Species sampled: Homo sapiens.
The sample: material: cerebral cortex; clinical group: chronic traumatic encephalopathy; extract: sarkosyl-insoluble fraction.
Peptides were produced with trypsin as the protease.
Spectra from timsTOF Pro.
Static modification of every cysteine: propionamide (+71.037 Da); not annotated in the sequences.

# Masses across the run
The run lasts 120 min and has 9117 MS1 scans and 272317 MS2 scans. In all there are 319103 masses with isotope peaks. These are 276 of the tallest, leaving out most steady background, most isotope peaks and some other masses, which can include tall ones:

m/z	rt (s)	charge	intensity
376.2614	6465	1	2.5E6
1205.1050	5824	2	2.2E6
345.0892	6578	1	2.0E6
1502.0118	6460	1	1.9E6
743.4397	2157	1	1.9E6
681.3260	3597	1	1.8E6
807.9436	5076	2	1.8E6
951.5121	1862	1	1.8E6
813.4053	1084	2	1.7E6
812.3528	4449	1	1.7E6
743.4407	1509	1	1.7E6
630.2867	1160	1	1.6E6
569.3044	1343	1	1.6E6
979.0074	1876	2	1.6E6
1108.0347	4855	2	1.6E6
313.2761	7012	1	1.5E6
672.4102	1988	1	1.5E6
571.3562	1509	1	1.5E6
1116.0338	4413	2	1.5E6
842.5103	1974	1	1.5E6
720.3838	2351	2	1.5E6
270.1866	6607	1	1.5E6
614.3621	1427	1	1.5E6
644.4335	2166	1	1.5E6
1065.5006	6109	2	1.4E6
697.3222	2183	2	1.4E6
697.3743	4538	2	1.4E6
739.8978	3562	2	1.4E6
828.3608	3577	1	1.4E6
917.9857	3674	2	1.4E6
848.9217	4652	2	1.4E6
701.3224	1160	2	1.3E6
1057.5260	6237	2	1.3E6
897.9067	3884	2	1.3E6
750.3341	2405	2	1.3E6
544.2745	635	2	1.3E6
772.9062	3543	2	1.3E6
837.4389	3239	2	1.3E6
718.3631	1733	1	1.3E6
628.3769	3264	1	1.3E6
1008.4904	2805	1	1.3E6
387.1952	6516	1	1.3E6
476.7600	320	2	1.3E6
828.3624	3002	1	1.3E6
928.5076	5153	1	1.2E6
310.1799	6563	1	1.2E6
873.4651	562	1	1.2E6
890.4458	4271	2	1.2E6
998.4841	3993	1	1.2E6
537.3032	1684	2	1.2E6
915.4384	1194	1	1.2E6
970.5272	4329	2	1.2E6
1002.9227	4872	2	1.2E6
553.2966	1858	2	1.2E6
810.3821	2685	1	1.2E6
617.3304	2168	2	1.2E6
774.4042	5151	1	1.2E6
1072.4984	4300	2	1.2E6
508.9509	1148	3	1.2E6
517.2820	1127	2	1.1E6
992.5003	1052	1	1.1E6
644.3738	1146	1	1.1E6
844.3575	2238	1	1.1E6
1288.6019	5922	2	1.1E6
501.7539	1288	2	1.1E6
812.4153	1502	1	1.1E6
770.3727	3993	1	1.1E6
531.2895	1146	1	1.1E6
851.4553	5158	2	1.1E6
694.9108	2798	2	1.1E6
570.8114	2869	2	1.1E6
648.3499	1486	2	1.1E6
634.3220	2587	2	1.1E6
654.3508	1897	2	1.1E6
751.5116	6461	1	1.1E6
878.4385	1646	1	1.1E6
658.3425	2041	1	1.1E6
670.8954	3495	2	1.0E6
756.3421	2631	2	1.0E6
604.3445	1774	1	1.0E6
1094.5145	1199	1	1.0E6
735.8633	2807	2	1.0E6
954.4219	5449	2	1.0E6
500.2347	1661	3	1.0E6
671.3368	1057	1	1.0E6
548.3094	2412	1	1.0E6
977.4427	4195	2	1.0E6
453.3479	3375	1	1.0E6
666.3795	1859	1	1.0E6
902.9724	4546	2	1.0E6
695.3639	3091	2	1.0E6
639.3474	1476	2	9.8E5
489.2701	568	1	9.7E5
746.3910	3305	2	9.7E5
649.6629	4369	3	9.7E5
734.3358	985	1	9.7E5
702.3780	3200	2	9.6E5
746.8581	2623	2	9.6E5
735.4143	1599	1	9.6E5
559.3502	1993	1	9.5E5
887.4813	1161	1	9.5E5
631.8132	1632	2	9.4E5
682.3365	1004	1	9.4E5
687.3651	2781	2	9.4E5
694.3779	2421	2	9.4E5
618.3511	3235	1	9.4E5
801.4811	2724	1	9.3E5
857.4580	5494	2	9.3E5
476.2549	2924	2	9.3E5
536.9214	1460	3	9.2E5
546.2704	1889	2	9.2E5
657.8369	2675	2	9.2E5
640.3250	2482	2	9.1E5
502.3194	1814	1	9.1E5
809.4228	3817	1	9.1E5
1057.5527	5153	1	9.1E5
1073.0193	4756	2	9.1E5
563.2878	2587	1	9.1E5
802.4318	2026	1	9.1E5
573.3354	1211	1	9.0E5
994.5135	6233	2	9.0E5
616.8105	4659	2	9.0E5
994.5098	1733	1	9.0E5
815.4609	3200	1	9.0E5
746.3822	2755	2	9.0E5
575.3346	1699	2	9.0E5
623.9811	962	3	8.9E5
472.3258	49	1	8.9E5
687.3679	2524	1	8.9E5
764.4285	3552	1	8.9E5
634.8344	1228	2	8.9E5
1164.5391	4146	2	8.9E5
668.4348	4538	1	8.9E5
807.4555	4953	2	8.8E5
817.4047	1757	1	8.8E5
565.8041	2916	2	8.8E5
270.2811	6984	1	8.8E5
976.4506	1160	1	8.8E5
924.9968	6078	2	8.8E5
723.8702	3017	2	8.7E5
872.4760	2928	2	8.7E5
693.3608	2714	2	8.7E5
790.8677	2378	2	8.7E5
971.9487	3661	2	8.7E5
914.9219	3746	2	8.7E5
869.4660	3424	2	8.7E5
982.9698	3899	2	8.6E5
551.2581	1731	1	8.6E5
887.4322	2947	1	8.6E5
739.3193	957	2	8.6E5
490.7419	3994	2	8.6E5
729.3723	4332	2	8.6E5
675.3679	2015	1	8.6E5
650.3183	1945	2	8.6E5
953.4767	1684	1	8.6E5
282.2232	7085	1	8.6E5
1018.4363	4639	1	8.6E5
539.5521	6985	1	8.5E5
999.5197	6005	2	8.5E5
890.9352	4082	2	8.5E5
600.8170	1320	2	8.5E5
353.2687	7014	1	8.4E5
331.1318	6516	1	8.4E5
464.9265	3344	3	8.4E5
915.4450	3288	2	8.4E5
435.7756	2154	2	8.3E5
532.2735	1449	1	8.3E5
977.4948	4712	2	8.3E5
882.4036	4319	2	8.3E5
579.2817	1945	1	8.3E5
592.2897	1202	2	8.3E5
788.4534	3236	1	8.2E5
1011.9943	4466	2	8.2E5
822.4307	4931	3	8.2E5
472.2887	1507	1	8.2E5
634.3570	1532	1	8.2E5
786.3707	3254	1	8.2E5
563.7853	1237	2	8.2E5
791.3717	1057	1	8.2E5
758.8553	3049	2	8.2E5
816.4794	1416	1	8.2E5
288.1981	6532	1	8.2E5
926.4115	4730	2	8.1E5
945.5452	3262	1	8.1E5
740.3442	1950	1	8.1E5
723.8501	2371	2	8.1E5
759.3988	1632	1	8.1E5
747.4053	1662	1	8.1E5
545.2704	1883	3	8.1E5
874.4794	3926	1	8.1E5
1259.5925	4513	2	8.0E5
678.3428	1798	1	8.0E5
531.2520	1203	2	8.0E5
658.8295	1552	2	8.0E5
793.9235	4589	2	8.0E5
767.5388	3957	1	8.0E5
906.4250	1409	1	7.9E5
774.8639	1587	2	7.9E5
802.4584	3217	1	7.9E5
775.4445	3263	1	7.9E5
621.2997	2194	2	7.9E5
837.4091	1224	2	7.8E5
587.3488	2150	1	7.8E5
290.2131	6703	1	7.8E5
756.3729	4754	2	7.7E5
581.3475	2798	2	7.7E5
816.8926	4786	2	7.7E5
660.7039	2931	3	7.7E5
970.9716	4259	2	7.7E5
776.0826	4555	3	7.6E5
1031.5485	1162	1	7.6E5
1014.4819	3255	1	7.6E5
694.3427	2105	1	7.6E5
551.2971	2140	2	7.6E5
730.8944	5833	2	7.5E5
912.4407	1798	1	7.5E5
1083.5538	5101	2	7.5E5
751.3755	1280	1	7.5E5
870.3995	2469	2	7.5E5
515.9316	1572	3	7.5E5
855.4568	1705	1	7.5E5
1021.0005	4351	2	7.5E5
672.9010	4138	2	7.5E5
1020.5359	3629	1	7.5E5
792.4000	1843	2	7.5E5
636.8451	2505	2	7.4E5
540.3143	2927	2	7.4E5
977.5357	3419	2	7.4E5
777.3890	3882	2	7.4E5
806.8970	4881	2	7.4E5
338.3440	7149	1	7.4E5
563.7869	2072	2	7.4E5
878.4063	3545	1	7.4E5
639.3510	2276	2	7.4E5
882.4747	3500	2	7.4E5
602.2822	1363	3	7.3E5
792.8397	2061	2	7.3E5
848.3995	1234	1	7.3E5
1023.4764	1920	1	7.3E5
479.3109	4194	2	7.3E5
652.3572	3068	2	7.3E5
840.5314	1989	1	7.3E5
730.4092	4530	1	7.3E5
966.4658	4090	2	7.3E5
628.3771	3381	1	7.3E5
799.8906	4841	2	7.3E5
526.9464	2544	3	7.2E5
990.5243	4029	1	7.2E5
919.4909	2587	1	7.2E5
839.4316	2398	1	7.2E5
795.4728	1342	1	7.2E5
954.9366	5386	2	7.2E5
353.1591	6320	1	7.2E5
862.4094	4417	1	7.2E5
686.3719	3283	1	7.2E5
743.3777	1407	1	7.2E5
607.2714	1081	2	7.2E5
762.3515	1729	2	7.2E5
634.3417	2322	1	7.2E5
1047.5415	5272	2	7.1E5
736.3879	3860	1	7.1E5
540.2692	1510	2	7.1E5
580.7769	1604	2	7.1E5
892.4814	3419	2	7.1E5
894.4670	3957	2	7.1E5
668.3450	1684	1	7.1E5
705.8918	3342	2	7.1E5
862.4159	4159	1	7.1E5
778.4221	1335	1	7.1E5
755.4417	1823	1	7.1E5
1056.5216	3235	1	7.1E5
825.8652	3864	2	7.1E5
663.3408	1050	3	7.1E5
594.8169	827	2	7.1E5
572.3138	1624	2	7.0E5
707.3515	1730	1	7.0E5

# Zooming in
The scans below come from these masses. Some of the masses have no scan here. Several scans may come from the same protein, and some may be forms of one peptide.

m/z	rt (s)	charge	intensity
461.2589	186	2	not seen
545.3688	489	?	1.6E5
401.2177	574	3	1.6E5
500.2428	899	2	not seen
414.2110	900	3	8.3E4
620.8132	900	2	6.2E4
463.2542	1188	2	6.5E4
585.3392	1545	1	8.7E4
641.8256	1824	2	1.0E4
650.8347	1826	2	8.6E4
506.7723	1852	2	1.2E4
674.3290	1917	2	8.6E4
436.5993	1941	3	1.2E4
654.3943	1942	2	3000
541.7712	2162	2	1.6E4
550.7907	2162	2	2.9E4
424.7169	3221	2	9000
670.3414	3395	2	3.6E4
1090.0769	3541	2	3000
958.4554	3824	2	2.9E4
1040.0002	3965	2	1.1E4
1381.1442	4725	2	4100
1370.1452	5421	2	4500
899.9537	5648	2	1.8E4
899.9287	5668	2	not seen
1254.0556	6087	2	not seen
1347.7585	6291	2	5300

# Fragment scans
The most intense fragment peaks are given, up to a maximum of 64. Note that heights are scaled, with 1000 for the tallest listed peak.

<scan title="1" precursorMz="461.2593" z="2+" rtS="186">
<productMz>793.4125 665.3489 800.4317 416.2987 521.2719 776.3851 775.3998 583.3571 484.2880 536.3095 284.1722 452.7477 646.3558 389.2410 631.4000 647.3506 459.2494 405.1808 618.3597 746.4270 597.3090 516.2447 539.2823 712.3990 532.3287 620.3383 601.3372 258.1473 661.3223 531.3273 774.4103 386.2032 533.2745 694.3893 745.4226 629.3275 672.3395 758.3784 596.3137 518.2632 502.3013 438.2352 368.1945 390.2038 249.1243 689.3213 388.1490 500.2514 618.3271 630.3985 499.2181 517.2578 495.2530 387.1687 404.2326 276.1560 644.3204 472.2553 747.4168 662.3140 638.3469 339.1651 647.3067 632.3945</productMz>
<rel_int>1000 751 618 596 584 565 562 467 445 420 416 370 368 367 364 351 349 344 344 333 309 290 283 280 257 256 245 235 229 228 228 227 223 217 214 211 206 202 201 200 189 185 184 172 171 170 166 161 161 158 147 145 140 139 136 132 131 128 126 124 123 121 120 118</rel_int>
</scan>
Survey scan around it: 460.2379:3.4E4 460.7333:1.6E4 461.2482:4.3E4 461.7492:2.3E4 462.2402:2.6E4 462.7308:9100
Suggested sequence: QVE[-18.0106]VTVHK
Match probability: 0.65
Peak assignments: 284.1722 = y2, 339.1651 = b3, 438.2352 = b4, 452.7477 = parent-NH3^2, 484.2880 = y4, 521.2719 = b5-H2O, 539.2823 = b5, 583.3571 = y5, 620.3383 = b6-H2O, 638.3469 = b6, 694.3893 = y6, 758.3784 = b7-NH3

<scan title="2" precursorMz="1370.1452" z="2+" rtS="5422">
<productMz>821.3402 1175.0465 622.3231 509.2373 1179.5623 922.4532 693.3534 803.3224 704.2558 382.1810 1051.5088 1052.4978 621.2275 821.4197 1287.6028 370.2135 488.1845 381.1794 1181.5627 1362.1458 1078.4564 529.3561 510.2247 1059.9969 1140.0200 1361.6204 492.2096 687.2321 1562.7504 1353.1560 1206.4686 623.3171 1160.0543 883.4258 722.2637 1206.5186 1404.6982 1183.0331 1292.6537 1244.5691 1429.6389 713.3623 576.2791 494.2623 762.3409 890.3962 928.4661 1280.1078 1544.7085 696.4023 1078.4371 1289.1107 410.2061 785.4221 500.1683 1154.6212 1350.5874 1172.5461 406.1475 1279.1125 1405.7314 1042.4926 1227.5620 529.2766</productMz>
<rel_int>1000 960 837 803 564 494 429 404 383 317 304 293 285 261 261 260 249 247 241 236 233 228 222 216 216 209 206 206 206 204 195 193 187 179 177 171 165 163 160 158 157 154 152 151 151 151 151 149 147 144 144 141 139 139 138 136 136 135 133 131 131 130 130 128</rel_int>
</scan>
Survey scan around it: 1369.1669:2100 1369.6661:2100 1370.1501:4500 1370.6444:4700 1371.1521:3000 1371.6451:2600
Suggested sequence: SEEM[+15.9949]QTVQQEQLLQETQALQQSF
Match probability: 0.98
Peak assignments: 381.1794 = y3, 492.2096 = y4-NH3, 509.2373 = y4, 621.2275 = b5, 622.3231 = y5, 693.3534 = y6, 704.2558 = b6-H2O, 722.2637 = b6, 803.3224 = b7-H2O, 821.3402 = b7, 821.4197 = y7, 922.4532 = y8, 1051.5088 = y9, 1179.5623 = y10, 1292.6537 = y11, 1361.6204 = parent-NH3^2, 1405.7314 = y12, 1429.6389 = b12-H2O

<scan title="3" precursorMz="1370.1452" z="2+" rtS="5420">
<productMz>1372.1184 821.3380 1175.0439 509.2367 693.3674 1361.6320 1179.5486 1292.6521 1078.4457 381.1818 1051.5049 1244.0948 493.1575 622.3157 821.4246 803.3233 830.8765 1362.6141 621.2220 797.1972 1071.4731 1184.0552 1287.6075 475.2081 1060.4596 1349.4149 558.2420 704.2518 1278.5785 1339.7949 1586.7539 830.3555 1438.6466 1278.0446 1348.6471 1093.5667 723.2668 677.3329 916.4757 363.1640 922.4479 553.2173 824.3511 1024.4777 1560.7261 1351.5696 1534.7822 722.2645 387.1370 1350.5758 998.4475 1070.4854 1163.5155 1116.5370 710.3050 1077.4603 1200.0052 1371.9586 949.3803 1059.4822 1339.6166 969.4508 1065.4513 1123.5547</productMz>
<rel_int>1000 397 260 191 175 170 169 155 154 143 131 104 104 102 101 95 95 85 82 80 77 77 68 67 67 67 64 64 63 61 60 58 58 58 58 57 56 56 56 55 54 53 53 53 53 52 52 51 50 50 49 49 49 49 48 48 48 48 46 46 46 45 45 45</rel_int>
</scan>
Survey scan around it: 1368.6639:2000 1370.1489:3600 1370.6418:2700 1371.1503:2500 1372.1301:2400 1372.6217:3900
The same precursor as scan 2 and at about the same time. Recurring here: scan 2's y4, y5, y6, y7, y8, y9, y10 and y11.
Suggested sequence: SEEM[+15.9949]QTVQQEQLLQETQALQQSF
Match probability: 0.99
Peak assignments: 363.1640 = y3-H2O, 381.1818 = y3, 493.1575 = b4, 509.2367 = y4, 621.2220 = b5, 622.3157 = y5, 693.3674 = y6, 704.2518 = b6-H2O, 722.2645 = b6, 803.3233 = b7-H2O, 821.3380 = b7, 821.4246 = y7, 922.4479 = y8, 949.3803 = b8, 1051.5049 = y9, 1077.4603 = b9, 1179.5486 = y10, 1292.6521 = y11, 1361.6320 = parent-NH3^2, 1560.7261 = b13

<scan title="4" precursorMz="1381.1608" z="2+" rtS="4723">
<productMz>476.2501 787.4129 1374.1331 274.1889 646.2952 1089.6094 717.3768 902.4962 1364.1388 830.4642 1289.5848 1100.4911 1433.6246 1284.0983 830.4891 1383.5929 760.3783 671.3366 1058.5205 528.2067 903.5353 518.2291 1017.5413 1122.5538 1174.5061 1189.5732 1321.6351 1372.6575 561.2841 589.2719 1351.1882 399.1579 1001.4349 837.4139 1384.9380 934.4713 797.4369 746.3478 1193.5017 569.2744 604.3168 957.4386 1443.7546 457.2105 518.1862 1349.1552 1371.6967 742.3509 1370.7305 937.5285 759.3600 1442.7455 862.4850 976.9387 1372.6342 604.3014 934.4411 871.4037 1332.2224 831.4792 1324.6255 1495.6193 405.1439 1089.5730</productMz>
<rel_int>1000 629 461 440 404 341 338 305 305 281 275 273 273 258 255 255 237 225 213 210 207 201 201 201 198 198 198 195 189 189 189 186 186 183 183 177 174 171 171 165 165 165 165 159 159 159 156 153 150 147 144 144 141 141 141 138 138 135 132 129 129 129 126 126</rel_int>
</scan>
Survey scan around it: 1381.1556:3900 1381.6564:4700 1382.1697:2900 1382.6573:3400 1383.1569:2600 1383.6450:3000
Suggested sequence: LQM[+15.9949]EAGLCEEQLNQADALLQSDVR
Match probability: 0.90
Peak assignments: 274.1889 = y2, 405.1439 = int(QM[+15.9949]E), 476.2501 = y4, 518.2291 = b4, 589.2719 = b5, 604.3014 = y5, 646.2952 = b6, 717.3768 = y6, 742.3509 = b7-NH3, 759.3600 = b7, 830.4642 = y7, 1058.5205 = y18^2, 1122.5538 = y20^2, 1324.6255 = y23^2, 1349.1552 = parent-CH4SO^2, 1372.6575 = parent-NH3^2, 1442.7455 = y13, 1443.7546 = y13 iso1

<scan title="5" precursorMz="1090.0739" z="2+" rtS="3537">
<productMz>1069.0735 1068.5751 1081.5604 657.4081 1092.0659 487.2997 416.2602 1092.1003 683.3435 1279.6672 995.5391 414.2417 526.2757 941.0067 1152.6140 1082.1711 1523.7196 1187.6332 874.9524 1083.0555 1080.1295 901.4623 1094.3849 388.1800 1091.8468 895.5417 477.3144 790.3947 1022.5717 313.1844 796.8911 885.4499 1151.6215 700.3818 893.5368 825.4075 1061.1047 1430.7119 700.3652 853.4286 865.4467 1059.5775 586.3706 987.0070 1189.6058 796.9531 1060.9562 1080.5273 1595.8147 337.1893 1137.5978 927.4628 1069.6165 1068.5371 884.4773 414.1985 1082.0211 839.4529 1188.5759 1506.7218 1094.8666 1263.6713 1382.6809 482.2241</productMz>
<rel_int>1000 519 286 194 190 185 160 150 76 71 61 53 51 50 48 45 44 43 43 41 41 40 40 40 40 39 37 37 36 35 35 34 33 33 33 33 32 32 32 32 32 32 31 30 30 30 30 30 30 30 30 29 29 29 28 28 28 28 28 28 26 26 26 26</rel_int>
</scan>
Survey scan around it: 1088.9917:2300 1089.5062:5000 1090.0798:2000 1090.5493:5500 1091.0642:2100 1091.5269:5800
Suggested sequence: TAQLER[+0.9840]SLQEEHVAVAQLR
Match probability: 0.60
Other candidates: TAQ[+0.9840]LERSLQEEHVAVAQLR (prob. 0.25)
Positional isomers that this scan does not fully resolve.
Peak assignments (first sequence): 414.2417 = b4, 416.2602 = y3, 487.2997 = y4, 586.3706 = y5, 657.4081 = y6, 683.3435 = b6-NH3, 700.3652 = b6, 874.9524 = y15-NH3^2, 893.5368 = y8, 1022.5717 = y9, 1081.5604 = parent-NH3^2, 1151.6215 = y10, 1279.6672 = y11

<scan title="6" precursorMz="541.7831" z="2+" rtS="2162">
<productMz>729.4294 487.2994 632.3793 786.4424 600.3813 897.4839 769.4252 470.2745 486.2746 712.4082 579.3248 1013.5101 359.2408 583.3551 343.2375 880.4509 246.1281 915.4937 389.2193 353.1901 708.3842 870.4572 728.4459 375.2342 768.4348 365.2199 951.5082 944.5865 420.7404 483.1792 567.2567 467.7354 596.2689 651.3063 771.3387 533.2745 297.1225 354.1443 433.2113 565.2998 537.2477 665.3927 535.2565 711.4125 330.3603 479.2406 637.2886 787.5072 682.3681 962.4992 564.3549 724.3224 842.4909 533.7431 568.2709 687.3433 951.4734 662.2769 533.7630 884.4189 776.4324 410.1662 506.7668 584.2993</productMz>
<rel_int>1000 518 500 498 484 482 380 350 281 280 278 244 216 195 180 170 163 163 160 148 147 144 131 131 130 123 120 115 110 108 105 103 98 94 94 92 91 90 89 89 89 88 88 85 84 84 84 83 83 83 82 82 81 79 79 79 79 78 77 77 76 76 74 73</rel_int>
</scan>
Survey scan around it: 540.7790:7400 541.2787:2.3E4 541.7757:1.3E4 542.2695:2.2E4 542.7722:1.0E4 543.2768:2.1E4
Suggested sequence: GGAE[-18.0106]GELQALR
Match probability: 0.85
Peak assignments: 297.1225 = b4, 354.1443 = b5, 359.2408 = y3, 365.2199 = y6^2, 470.2745 = y4-NH3, 483.1792 = b6, 487.2994 = y4, 533.2745 = parent-NH3^2, 568.2709 = a7, 583.3551 = y5-NH3, 596.2689 = b7, 600.3813 = y5, 711.4125 = y6-H2O, 712.4082 = y6-NH3, 724.3224 = b8, 729.4294 = y6, 768.4348 = y7-H2O, 769.4252 = y7-NH3, 786.4424 = y7, 880.4509 = y8-NH3, 897.4839 = y8, 951.4734 = y9-NH3

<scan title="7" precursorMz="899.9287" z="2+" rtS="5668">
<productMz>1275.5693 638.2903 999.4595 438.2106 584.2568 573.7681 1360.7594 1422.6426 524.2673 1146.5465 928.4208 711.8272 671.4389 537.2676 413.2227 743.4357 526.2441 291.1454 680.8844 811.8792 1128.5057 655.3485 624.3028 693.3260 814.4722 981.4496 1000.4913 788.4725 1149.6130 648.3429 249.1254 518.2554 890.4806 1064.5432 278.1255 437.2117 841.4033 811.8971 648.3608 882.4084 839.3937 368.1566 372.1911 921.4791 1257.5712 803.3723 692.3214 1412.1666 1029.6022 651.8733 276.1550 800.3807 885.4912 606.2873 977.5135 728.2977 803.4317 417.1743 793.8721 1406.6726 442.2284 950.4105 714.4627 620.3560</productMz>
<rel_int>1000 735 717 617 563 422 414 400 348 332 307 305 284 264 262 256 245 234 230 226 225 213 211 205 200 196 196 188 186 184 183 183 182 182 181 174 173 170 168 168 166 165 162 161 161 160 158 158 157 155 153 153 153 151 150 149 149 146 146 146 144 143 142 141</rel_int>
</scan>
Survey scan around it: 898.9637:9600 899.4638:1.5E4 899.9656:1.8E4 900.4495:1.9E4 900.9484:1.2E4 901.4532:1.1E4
Suggested sequence: ELT[-18.0106]EEKESAFEFLSSA
Match probability: 0.25
Other candidates: E[-18.0106]LTEEKESAFEFLSSA (prob. 0.15); ELTE[-18.0106]EKESAFEFLSSA (prob. 0.15); ELTEE[-18.0106]KESAFEFLSSA (prob. 0.15)
Positional isomers that this scan does not fully resolve.
Peak assignments (first sequence): 524.2673 = y5, 537.2676 = int(FEFL), 573.7681 = b10^2, 584.2568 = b5, 638.2903 = b11^2, 711.8272 = b12^2, 800.3807 = y7, 803.3723 = b14-NH3^2, 811.8792 = b14^2, 841.4033 = b7, 928.4208 = b8, 981.4496 = b9-H2O, 999.4595 = b9, 1128.5057 = b10-H2O, 1146.5465 = b10, 1257.5712 = b11-H2O, 1275.5693 = b11, 1422.6426 = b12

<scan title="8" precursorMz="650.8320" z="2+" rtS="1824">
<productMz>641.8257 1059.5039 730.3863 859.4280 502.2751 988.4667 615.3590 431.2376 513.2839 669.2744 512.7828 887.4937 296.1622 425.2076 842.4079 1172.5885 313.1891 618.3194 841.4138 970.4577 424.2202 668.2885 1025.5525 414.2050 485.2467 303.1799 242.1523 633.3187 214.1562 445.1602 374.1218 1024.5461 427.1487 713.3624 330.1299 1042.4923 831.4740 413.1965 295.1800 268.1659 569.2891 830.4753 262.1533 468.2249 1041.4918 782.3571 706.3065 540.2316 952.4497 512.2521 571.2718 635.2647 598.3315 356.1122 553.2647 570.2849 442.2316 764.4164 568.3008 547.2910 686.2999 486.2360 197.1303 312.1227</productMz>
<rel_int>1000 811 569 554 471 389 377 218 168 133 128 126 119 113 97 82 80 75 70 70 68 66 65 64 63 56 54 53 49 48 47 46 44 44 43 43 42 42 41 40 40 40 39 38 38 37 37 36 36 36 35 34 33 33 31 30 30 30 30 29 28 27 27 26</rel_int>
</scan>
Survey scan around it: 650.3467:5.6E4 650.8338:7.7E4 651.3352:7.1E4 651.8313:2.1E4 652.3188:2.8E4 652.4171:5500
Suggested sequence: QLAEEDLAQQR
Match probability: 0.99
Peak assignments: 214.1562 = a2, 242.1523 = b2, 295.1800 = b3-H2O, 296.1622 = b3-NH3, 303.1799 = y2, 312.1227 = int(AEE-H2O), 313.1891 = b3, 330.1299 = int(AEE), 356.1122 = int(EED-H2O), 374.1218 = int(EED), 414.2050 = y3-NH3, 424.2202 = b4-H2O, 425.2076 = b4-NH3, 431.2376 = y3, 442.2316 = b4, 445.1602 = int(AEED), 485.2467 = y4-NH3, 502.2751 = y4, 553.2647 = b5-H2O, 571.2718 = b5, 598.3315 = y5-NH3, 615.3590 = y5, 641.8257 = parent-H2O^2, 668.2885 = b6-H2O, 669.2744 = b6-NH3, 686.2999 = b6, 713.3624 = y6-NH3, 730.3863 = y6, 782.3571 = b7-NH3, 841.4138 = y7-H2O, 842.4079 = y7-NH3, 859.4280 = y7, 970.4577 = y8-H2O, 988.4667 = y8, 1041.4918 = y9-H2O, 1042.4923 = y9-NH3, 1059.5039 = y9, 1172.5885 = y10

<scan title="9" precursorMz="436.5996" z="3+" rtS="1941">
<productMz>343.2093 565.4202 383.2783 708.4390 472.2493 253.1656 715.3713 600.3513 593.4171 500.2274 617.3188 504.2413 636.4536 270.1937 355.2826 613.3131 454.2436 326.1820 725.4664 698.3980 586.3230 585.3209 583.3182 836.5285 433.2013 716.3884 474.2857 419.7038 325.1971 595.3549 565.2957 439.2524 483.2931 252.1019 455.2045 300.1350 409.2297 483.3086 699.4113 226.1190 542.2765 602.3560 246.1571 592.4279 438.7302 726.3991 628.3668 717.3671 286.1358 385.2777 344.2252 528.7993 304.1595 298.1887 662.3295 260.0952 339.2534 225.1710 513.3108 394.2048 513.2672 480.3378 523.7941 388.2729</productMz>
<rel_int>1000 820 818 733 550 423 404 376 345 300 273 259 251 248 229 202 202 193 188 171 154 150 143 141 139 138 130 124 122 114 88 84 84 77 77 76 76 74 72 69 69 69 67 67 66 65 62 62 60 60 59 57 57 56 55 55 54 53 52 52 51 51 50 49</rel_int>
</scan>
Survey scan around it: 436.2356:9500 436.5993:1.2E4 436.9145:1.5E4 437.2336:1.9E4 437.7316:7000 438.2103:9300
Suggested sequence: LRLPLDKEPAR
Match probability: 0.99
Peak assignments: 246.1571 = y2, 253.1656 = b2-NH3, 270.1937 = b2, 325.1971 = y3-H2O, 326.1820 = y3-NH3, 343.2093 = y3, 355.2826 = a3, 383.2783 = b3, 454.2436 = y4-H2O, 472.2493 = y4, 474.2857 = b8-H2O^2, 480.3378 = b4, 483.2931 = b8^2, 565.4202 = a5, 583.3182 = y5-NH3, 593.4171 = b5, 600.3513 = y5, 708.4390 = b6, 715.3713 = y6, 836.5285 = b7

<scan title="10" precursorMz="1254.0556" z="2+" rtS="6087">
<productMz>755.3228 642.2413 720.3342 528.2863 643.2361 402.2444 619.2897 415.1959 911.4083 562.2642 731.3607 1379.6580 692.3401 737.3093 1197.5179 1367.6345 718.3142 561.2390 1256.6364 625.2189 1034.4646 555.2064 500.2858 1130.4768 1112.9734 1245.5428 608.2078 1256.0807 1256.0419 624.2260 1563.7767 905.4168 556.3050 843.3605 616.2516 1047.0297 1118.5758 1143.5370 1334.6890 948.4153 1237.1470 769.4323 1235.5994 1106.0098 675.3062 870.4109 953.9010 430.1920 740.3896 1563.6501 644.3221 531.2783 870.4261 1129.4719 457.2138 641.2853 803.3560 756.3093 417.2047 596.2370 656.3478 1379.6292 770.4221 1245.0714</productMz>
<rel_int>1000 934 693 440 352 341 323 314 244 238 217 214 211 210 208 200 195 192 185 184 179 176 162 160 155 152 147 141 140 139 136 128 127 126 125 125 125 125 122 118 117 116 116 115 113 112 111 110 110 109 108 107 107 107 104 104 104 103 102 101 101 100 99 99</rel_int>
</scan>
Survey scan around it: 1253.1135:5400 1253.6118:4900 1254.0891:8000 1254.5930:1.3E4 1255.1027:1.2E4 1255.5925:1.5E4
Suggested sequence: DIWFGTPEGEFVSMGVISDGNSY
Match probability: 0.90
Peak assignments: 415.1959 = b3, 555.2064 = y5, 562.2642 = b4, 619.2897 = b5, 624.2260 = y6-H2O, 625.2189 = y6-NH3, 642.2413 = y6, 692.3401 = a6, 720.3342 = b6, 737.3093 = y7-H2O, 755.3228 = y7, 911.4083 = y9, 1129.4719 = y11, 1245.0714 = parent-H2O^2, 1245.5428 = parent-NH3^2

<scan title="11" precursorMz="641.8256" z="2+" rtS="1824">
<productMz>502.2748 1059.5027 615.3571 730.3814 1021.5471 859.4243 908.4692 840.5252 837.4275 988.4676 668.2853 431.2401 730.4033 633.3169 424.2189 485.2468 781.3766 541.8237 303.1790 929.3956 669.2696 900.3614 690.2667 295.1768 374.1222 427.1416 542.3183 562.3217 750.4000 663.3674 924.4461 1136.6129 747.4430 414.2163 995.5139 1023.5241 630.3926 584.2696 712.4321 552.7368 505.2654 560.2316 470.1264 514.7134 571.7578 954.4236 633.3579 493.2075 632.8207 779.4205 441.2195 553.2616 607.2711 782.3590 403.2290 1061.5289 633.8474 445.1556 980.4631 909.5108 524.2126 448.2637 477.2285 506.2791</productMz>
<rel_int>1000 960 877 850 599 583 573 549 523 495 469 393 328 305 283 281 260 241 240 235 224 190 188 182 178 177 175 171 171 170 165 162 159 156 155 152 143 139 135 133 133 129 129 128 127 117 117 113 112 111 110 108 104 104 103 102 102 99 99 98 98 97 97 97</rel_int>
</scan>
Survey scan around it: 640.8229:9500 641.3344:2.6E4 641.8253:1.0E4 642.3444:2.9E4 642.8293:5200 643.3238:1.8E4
Suggested sequence: unidentified

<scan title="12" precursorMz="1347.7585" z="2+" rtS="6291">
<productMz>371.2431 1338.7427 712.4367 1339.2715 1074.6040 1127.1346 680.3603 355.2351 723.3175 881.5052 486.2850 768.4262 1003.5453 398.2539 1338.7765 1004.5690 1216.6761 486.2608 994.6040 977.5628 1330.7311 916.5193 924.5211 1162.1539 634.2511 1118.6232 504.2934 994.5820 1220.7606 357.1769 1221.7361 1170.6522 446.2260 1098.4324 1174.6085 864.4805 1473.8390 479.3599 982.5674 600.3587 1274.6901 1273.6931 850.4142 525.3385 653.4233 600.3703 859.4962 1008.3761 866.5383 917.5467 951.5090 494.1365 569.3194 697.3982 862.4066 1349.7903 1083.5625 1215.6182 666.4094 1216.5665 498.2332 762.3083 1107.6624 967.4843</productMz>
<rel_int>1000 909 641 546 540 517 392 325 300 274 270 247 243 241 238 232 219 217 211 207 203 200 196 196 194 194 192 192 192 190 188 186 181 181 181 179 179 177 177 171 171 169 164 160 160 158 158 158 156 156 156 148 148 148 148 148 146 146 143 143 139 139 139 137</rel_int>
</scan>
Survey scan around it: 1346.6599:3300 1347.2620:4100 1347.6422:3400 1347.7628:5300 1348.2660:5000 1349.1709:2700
Suggested sequence: QLLSPGTALILLEAQ[+0.9840]AASGFLLDPVR
Match probability: 0.75
Other candidates: QLLSPGTALILLEAQAASGFLLDPVR selected as M+1 (prob. 0.10)
The 1 Da shift has two readings: isotope or deamidation.
Peak assignments (first sequence): 355.2351 = b3, 371.2431 = y3, 486.2608 = y4, 680.3603 = b7-NH3, 697.3982 = b7, 712.4367 = y6, 768.4262 = b8, 859.4962 = y7, 864.4805 = b9-NH3, 881.5052 = b9, 916.5193 = y8, 977.5628 = b10-NH3, 994.6040 = b10, 1003.5453 = y9, 1074.6040 = y10, 1107.6624 = b11, 1118.6232 = y22-NH3^2, 1127.1346 = y22^2, 1162.1539 = y23-NH3^2, 1170.6522 = y23^2, 1220.7606 = b12, 1274.6901 = y12, 1338.7427 = parent-H2O^2, 1349.7903 = b13

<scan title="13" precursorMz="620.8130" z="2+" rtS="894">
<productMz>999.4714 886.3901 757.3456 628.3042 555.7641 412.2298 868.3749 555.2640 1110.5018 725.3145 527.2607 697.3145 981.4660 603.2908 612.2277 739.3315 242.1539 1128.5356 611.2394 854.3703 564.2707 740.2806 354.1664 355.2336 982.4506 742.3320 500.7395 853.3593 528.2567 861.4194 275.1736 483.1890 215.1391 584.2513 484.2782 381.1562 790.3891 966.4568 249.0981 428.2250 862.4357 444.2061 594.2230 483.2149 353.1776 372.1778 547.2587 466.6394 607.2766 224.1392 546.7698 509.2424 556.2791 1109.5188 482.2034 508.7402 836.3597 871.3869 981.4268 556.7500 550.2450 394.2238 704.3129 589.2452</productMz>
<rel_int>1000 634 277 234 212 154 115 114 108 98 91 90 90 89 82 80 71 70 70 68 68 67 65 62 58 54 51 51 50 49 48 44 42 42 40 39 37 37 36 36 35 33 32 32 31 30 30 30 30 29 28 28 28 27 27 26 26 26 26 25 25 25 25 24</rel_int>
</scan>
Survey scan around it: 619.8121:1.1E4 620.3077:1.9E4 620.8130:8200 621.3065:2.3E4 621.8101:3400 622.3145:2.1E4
Suggested sequence: LQLEETDHQK
Match probability: 0.99
Peak assignments: 224.1392 = b2-H2O, 242.1539 = b2, 275.1736 = y2, 354.1664 = int(LEE-H2O), 355.2336 = b3, 372.1778 = int(LEE), 412.2298 = y3, 482.2034 = int(TDHQ), 484.2782 = b4, 509.2424 = y4-H2O, 527.2607 = y4, 555.2640 = y9-H2O^2, 555.7641 = y9-NH3^2, 564.2707 = y9^2, 628.3042 = y5, 739.3315 = y6-H2O, 757.3456 = y6, 868.3749 = y7-H2O, 886.3901 = y7, 966.4568 = b8, 981.4660 = y8-H2O, 982.4506 = y8-NH3, 999.4714 = y8, 1109.5188 = y9-H2O, 1110.5018 = y9-NH3

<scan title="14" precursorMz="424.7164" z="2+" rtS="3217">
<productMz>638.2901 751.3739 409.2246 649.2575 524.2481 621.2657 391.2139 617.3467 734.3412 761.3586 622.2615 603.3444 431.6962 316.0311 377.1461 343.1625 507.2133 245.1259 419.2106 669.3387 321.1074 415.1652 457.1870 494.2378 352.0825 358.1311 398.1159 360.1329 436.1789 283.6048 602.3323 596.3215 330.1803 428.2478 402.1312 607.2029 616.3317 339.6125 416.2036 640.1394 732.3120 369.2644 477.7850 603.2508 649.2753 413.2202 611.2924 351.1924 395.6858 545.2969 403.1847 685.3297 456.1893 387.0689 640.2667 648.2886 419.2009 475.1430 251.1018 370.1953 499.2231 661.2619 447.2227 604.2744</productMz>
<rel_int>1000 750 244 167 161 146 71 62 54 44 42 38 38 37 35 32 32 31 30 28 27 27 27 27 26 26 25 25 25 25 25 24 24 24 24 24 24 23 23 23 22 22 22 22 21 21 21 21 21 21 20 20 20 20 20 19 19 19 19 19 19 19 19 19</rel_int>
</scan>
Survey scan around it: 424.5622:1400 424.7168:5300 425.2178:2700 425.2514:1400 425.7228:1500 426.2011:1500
Suggested sequence: PINDFSR
Match probability: 0.98
Peak assignments: 245.1259 = y2-NH3, 343.1625 = int(IND), 377.1461 = int(NDF), 391.2139 = y3-H2O, 409.2246 = y3, 416.2036 = parent-NH3^2, 507.2133 = y4-NH3, 524.2481 = y4, 621.2657 = y5-NH3, 638.2901 = y5, 734.3412 = y6-NH3, 751.3739 = y6

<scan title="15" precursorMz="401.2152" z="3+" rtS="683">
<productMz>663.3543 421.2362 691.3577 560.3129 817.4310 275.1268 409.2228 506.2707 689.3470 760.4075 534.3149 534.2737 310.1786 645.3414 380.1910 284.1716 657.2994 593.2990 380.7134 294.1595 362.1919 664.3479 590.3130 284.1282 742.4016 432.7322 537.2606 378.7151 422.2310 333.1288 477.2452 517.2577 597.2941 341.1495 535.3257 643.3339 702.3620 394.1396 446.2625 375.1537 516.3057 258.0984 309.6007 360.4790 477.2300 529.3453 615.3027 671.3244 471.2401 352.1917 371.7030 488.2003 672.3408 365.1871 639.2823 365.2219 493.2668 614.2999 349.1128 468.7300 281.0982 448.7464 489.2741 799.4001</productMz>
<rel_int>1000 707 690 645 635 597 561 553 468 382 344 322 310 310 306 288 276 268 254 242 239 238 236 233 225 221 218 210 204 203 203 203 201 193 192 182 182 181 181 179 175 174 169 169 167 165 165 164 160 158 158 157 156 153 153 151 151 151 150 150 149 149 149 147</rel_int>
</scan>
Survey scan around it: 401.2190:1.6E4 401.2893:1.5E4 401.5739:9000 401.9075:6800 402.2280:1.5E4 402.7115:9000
Suggested sequence: EGVVGPELHHK
Match probability: 0.99
Peak assignments: 284.1716 = y2, 371.7030 = y6-H2O^2, 380.1910 = int(ELH), 380.7134 = y6^2, 409.2228 = y7^2, 421.2362 = y3, 477.2452 = int(PELH), 516.3057 = y4-H2O, 534.3149 = y4, 614.2999 = int(PELHH), 645.3414 = y5-H2O, 663.3543 = y5, 742.4016 = y6-H2O, 760.4075 = y6, 817.4310 = y7

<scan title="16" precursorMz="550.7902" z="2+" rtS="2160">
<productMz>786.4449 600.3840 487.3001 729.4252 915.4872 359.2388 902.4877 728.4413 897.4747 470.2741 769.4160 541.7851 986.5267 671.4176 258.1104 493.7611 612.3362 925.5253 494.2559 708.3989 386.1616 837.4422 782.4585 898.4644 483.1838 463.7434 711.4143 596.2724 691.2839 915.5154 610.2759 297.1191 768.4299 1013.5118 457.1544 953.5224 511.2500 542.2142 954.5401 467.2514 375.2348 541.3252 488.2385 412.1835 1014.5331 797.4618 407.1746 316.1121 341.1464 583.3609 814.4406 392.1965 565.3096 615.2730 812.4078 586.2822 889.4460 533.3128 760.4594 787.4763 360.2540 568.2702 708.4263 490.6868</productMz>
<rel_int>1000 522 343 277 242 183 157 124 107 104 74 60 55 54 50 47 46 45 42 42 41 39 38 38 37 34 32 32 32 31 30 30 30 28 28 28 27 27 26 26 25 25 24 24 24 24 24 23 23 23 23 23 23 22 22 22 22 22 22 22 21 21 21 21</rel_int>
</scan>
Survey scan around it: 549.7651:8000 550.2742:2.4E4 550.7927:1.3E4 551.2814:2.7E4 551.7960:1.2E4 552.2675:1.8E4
Against scan 6, this peptide measures about 18.01 Da heavier. Recurring here: scan 6's y3, y4, y5, y6 and y7. Shifted by that mass: scan 6's y8 to 915.4872.
Suggested sequence: GGAEGELQALR
Match probability: 0.99
Peak assignments: 258.1104 = int(GAE), 297.1191 = b4-H2O, 316.1121 = int(EGE), 359.2388 = y3, 470.2741 = y4-NH3, 483.1838 = b6-H2O, 487.3001 = y4, 493.7611 = y9^2, 541.7851 = parent-H2O^2, 583.3609 = y5-NH3, 596.2724 = b7-H2O, 600.3840 = y5, 711.4143 = y6-H2O, 729.4252 = y6, 768.4299 = y7-H2O, 769.4160 = y7-NH3, 786.4449 = y7, 897.4747 = y8-H2O, 898.4644 = y8-NH3, 915.4872 = y8, 986.5267 = y9

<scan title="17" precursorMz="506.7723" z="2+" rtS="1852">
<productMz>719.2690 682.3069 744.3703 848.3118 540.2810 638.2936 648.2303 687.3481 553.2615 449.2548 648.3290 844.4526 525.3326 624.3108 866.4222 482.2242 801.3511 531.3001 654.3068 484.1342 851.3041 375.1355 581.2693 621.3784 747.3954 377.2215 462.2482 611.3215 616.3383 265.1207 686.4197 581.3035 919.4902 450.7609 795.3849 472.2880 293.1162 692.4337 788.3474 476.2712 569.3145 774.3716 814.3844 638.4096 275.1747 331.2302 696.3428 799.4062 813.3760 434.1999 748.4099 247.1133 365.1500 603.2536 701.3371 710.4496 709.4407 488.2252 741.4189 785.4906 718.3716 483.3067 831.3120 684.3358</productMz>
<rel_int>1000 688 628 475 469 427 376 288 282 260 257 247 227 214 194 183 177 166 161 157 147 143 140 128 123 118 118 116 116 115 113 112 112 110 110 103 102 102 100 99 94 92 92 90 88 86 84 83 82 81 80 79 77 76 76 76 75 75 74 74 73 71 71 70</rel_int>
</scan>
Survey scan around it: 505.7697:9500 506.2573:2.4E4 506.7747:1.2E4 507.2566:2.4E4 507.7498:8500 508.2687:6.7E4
Suggested sequence: no reliable match

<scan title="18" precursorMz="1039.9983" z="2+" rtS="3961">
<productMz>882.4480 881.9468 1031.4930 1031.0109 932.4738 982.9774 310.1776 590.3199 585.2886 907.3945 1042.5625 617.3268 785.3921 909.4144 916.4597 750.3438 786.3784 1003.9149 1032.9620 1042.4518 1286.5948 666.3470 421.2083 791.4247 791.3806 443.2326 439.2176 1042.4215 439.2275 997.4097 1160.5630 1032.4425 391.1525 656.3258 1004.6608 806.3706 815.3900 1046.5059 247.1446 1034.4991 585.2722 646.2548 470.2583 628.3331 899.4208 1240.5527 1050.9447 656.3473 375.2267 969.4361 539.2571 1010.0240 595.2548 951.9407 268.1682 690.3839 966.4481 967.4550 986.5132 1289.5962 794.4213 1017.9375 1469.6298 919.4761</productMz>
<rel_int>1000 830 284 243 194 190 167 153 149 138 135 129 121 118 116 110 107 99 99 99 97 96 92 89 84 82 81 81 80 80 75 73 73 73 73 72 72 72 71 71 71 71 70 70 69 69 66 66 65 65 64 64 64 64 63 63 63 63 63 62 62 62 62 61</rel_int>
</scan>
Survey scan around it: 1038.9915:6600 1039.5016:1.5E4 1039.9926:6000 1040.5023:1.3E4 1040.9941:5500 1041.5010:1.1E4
Suggested sequence: DLLQDAQDEKEQLNEYK
Match probability: 0.85
Peak assignments: 310.1776 = y2, 421.2083 = y3-H2O, 439.2176 = y3, 470.2583 = b4, 585.2886 = b5, 628.3331 = a6, 656.3258 = b6, 666.3470 = y5, 899.4208 = b8, 1031.0109 = parent-H2O^2, 1031.4930 = parent-NH3^2, 1034.4991 = y8-NH3

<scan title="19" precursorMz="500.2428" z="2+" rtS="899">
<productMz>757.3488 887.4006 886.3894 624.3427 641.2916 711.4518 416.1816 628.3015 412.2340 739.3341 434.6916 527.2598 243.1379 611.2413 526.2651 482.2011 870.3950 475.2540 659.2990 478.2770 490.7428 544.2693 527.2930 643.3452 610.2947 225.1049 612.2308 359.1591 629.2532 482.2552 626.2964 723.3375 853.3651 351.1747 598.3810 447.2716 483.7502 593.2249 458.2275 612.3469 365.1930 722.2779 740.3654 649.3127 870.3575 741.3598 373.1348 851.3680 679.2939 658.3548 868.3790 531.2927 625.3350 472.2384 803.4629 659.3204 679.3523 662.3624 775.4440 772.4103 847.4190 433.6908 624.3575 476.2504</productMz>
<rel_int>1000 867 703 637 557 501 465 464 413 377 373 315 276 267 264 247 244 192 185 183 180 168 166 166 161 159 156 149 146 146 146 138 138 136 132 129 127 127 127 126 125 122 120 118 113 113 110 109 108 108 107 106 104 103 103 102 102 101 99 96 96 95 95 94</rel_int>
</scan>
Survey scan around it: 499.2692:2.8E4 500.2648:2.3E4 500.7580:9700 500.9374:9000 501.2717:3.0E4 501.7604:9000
Against scan 13, this peptide measures about 241.14 Da lighter. Recurring here: scan 13's y3, y4, y5, y6 and y7. Shifted by that mass: that scan's b4 to 243.1379 (b2 here).
Suggested sequence: LEETDHQK
Match probability: 0.99
Peak assignments: 243.1379 = b2, 412.2340 = y3, 434.6916 = y7-H2O^2, 482.2011 = int(TDHQ), 527.2598 = y4, 610.2947 = y5-H2O, 628.3015 = y5, 739.3341 = y6-H2O, 757.3488 = y6, 853.3651 = b7, 868.3790 = y7-H2O, 886.3894 = y7

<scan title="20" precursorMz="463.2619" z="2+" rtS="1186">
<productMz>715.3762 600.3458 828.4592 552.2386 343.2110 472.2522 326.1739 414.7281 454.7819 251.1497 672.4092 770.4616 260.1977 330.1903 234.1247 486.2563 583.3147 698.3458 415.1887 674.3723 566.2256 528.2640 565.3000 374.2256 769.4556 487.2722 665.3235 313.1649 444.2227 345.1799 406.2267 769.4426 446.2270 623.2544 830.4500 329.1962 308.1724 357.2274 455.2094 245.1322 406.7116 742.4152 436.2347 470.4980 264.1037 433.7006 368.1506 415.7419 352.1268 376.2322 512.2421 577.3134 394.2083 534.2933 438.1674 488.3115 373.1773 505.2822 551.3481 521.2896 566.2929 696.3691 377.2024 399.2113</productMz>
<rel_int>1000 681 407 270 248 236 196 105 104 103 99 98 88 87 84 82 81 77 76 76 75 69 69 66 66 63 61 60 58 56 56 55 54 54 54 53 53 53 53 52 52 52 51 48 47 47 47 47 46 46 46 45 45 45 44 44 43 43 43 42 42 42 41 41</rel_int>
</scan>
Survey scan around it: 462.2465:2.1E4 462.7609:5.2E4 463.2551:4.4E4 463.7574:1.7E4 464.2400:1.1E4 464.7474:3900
Against scan 9, this peptide measures about 382.27 Da lighter. Shared peaks include scan 9's y3, y4, y5 and y6. Shifted by that mass: scan 9's b6 to 326.1739 (b3 here).
Suggested sequence: PLDKEPAR
Match probability: 0.99
Peak assignments: 326.1739 = b3, 343.2110 = y3, 406.2267 = y7-NH3^2, 414.7281 = y7^2, 472.2522 = y4, 486.2563 = int(LDKE), 565.3000 = b5-H2O, 566.2929 = b5-NH3, 583.3147 = b5, 600.3458 = y5, 698.3458 = y6-NH3, 715.3762 = y6, 828.4592 = y7

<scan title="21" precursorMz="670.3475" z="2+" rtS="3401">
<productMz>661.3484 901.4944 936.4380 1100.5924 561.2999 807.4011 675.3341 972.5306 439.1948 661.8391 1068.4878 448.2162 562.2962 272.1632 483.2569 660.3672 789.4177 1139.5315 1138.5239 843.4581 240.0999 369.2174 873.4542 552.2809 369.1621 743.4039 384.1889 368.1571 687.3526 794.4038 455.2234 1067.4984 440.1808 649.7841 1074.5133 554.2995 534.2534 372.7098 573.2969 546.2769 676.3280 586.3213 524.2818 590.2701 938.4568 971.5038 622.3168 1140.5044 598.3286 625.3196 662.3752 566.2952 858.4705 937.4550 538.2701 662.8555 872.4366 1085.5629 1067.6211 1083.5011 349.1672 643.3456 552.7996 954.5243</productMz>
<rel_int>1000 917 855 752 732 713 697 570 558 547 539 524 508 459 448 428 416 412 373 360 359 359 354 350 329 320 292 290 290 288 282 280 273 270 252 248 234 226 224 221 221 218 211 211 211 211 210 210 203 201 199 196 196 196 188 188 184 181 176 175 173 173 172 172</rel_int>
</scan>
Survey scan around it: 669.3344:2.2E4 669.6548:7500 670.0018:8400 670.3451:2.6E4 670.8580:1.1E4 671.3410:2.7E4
Suggested sequence: QE[-18.0106]QALLEEIER
Match probability: 0.85
Peak assignments: 240.0999 = b2, 368.1571 = b3, 439.1948 = b4, 524.2818 = a5, 552.2809 = b5, 661.3484 = parent-H2O^2, 661.8391 = parent-NH3^2, 675.3341 = y5, 794.4038 = b7, 901.4944 = y7, 954.5243 = y8-H2O, 972.5306 = y8, 1100.5924 = y9

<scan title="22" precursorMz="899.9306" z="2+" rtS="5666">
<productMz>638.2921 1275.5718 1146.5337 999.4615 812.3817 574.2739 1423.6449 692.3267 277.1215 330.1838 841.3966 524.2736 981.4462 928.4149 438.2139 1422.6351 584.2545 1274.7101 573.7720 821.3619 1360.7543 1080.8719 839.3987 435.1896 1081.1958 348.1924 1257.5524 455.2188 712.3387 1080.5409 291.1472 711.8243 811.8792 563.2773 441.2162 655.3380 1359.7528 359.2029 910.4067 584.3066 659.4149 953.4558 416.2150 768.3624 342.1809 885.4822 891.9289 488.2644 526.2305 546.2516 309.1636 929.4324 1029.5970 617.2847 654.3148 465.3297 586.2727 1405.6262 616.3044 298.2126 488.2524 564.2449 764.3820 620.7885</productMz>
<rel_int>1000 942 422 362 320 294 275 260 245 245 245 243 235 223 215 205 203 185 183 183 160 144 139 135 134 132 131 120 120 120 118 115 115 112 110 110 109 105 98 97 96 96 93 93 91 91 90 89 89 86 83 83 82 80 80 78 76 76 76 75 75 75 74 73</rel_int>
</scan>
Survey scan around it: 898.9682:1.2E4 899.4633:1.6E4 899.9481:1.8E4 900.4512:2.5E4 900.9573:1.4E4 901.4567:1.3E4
Suggested sequence: ELT[-18.0106]EEKESAFEFLSSA
Match probability: 0.25
Other candidates: ELTEE[-18.0106]KESAFEFLSSA (prob. 0.20); ELTEEKE[-18.0106]SAFEFLSSA (prob. 0.15); E[-18.0106]LTEEKESAFEFLSSA (prob. 0.10)
Positional isomers that this scan does not fully resolve.
Peak assignments (first sequence): 348.1924 = int(FLS), 416.2150 = int(KESA), 435.1896 = int(ESAF), 455.2188 = b4, 524.2736 = y5, 573.7720 = b10^2, 584.2545 = b5, 638.2921 = b11^2, 711.8243 = b12^2, 712.3387 = b6, 768.3624 = b13^2, 811.8792 = b14^2, 841.3966 = b7, 910.4067 = b8-H2O, 928.4149 = b8, 981.4462 = b9-H2O, 999.4615 = b9, 1146.5337 = b10, 1257.5524 = b11-H2O, 1275.5718 = b11, 1405.6262 = b12-NH3, 1422.6351 = b12, 1423.6449 = b12 iso1

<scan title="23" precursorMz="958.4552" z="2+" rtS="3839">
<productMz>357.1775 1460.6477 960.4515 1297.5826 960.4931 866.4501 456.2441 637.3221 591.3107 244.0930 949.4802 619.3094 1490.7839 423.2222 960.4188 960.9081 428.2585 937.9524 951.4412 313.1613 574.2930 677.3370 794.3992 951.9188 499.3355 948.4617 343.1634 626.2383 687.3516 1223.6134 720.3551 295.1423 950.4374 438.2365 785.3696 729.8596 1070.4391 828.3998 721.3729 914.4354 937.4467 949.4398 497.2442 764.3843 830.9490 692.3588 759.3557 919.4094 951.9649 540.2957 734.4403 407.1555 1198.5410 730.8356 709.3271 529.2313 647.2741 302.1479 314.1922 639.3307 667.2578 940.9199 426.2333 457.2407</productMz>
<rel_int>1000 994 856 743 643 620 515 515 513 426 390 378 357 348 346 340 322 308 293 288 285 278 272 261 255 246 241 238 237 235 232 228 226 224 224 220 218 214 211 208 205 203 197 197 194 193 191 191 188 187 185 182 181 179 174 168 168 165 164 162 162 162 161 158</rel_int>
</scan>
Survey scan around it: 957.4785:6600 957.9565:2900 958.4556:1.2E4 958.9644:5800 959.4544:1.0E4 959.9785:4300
Suggested sequence: GGELVYTDSEAR[+0.9840]DVFEK
Match probability: 0.90
Peak assignments: 244.0930 = b3, 357.1775 = b4, 423.2222 = y3, 438.2365 = b5-H2O, 456.2441 = b5, 591.3107 = a6, 619.3094 = b6, 637.3221 = y5, 692.3588 = a7, 720.3551 = b7, 730.8356 = y12^2, 794.3992 = y6, 828.3998 = y14-NH3^2, 949.4398 = parent-H2O^2, 1297.5826 = y11, 1460.6477 = y12

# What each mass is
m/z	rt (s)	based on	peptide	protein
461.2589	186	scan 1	QVE[-18.0106]VTVHK (uncertain)	PLEC, if the peptide is right
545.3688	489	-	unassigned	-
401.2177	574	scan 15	EGVVGPELHHK	PLEC
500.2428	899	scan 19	LEETDHQK	PLEC
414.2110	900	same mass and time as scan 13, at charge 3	LQLEETDHQK	PLEC
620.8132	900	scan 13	LQLEETDHQK	PLEC
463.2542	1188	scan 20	PLDKEPAR	PLEC
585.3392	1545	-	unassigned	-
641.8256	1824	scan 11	unassigned	-
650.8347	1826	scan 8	QLAEEDLAQQR	PLEC
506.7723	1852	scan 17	unassigned	-
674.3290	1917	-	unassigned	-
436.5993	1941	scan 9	LRLPLDKEPAR	PLEC
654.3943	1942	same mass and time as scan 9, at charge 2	LRLPLDKEPAR	PLEC
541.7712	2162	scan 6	GGAE[-18.0106]GELQALR	PLEC
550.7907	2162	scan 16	GGAEGELQALR	PLEC
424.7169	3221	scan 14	PINDFSR	MDH1
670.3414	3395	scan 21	QE[-18.0106]QALLEEIER	PLEC
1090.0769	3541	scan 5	TAQLER[+0.9840]SLQEEHVAVAQLR (site uncertain)	PLEC
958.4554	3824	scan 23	GGELVYTDSEAR[+0.9840]DVFEK	PLEC
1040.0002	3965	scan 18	DLLQDAQDEKEQLNEYK	PLEC
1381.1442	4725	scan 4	LQM[+15.9949]EAGLCEEQLNQADALLQSDVR	PLEC
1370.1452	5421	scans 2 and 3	SEEM[+15.9949]QTVQQEQLLQETQALQQSF	PLEC
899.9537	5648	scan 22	ELT[-18.0106]EEKESAFEFLSSA (only a guess)	MDH1, if the peptide is right
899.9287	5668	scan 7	ELT[-18.0106]EEKESAFEFLSSA (only a guess)	MDH1, if the peptide is right
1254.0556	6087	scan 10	DIWFGTPEGEFVSMGVISDGNSY	MDH1
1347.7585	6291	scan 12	QLLSPGTALILLEAQ[+0.9840]AASGFLLDPVR (uncertain)	PLEC

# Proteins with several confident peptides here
- Scans 2, 3, 4, 5, 6, 8, 9, 12, 13, 15, 16, 18, 19, 20, 21 and 23: 14 peptides of Plectin (PLEC, Q15149). These scans cover residues 538-561, 899-915, 1144-1154, 1387-1397, 1606-1616, 1726-1744, 2330-2339, 2432-2442, 2610-2632, 2856-2881, 2893-2903 and 3028-3044 of its 4684 residues. Scan 1 may belong here too.
- Scans 10 and 14: 2 peptides of Malate dehydrogenase, cytoplasmic (MDH1, P40925). These scans cover residues 256-278 and 304-310 of its 334 residues. Scans 7 and 22 may belong here too.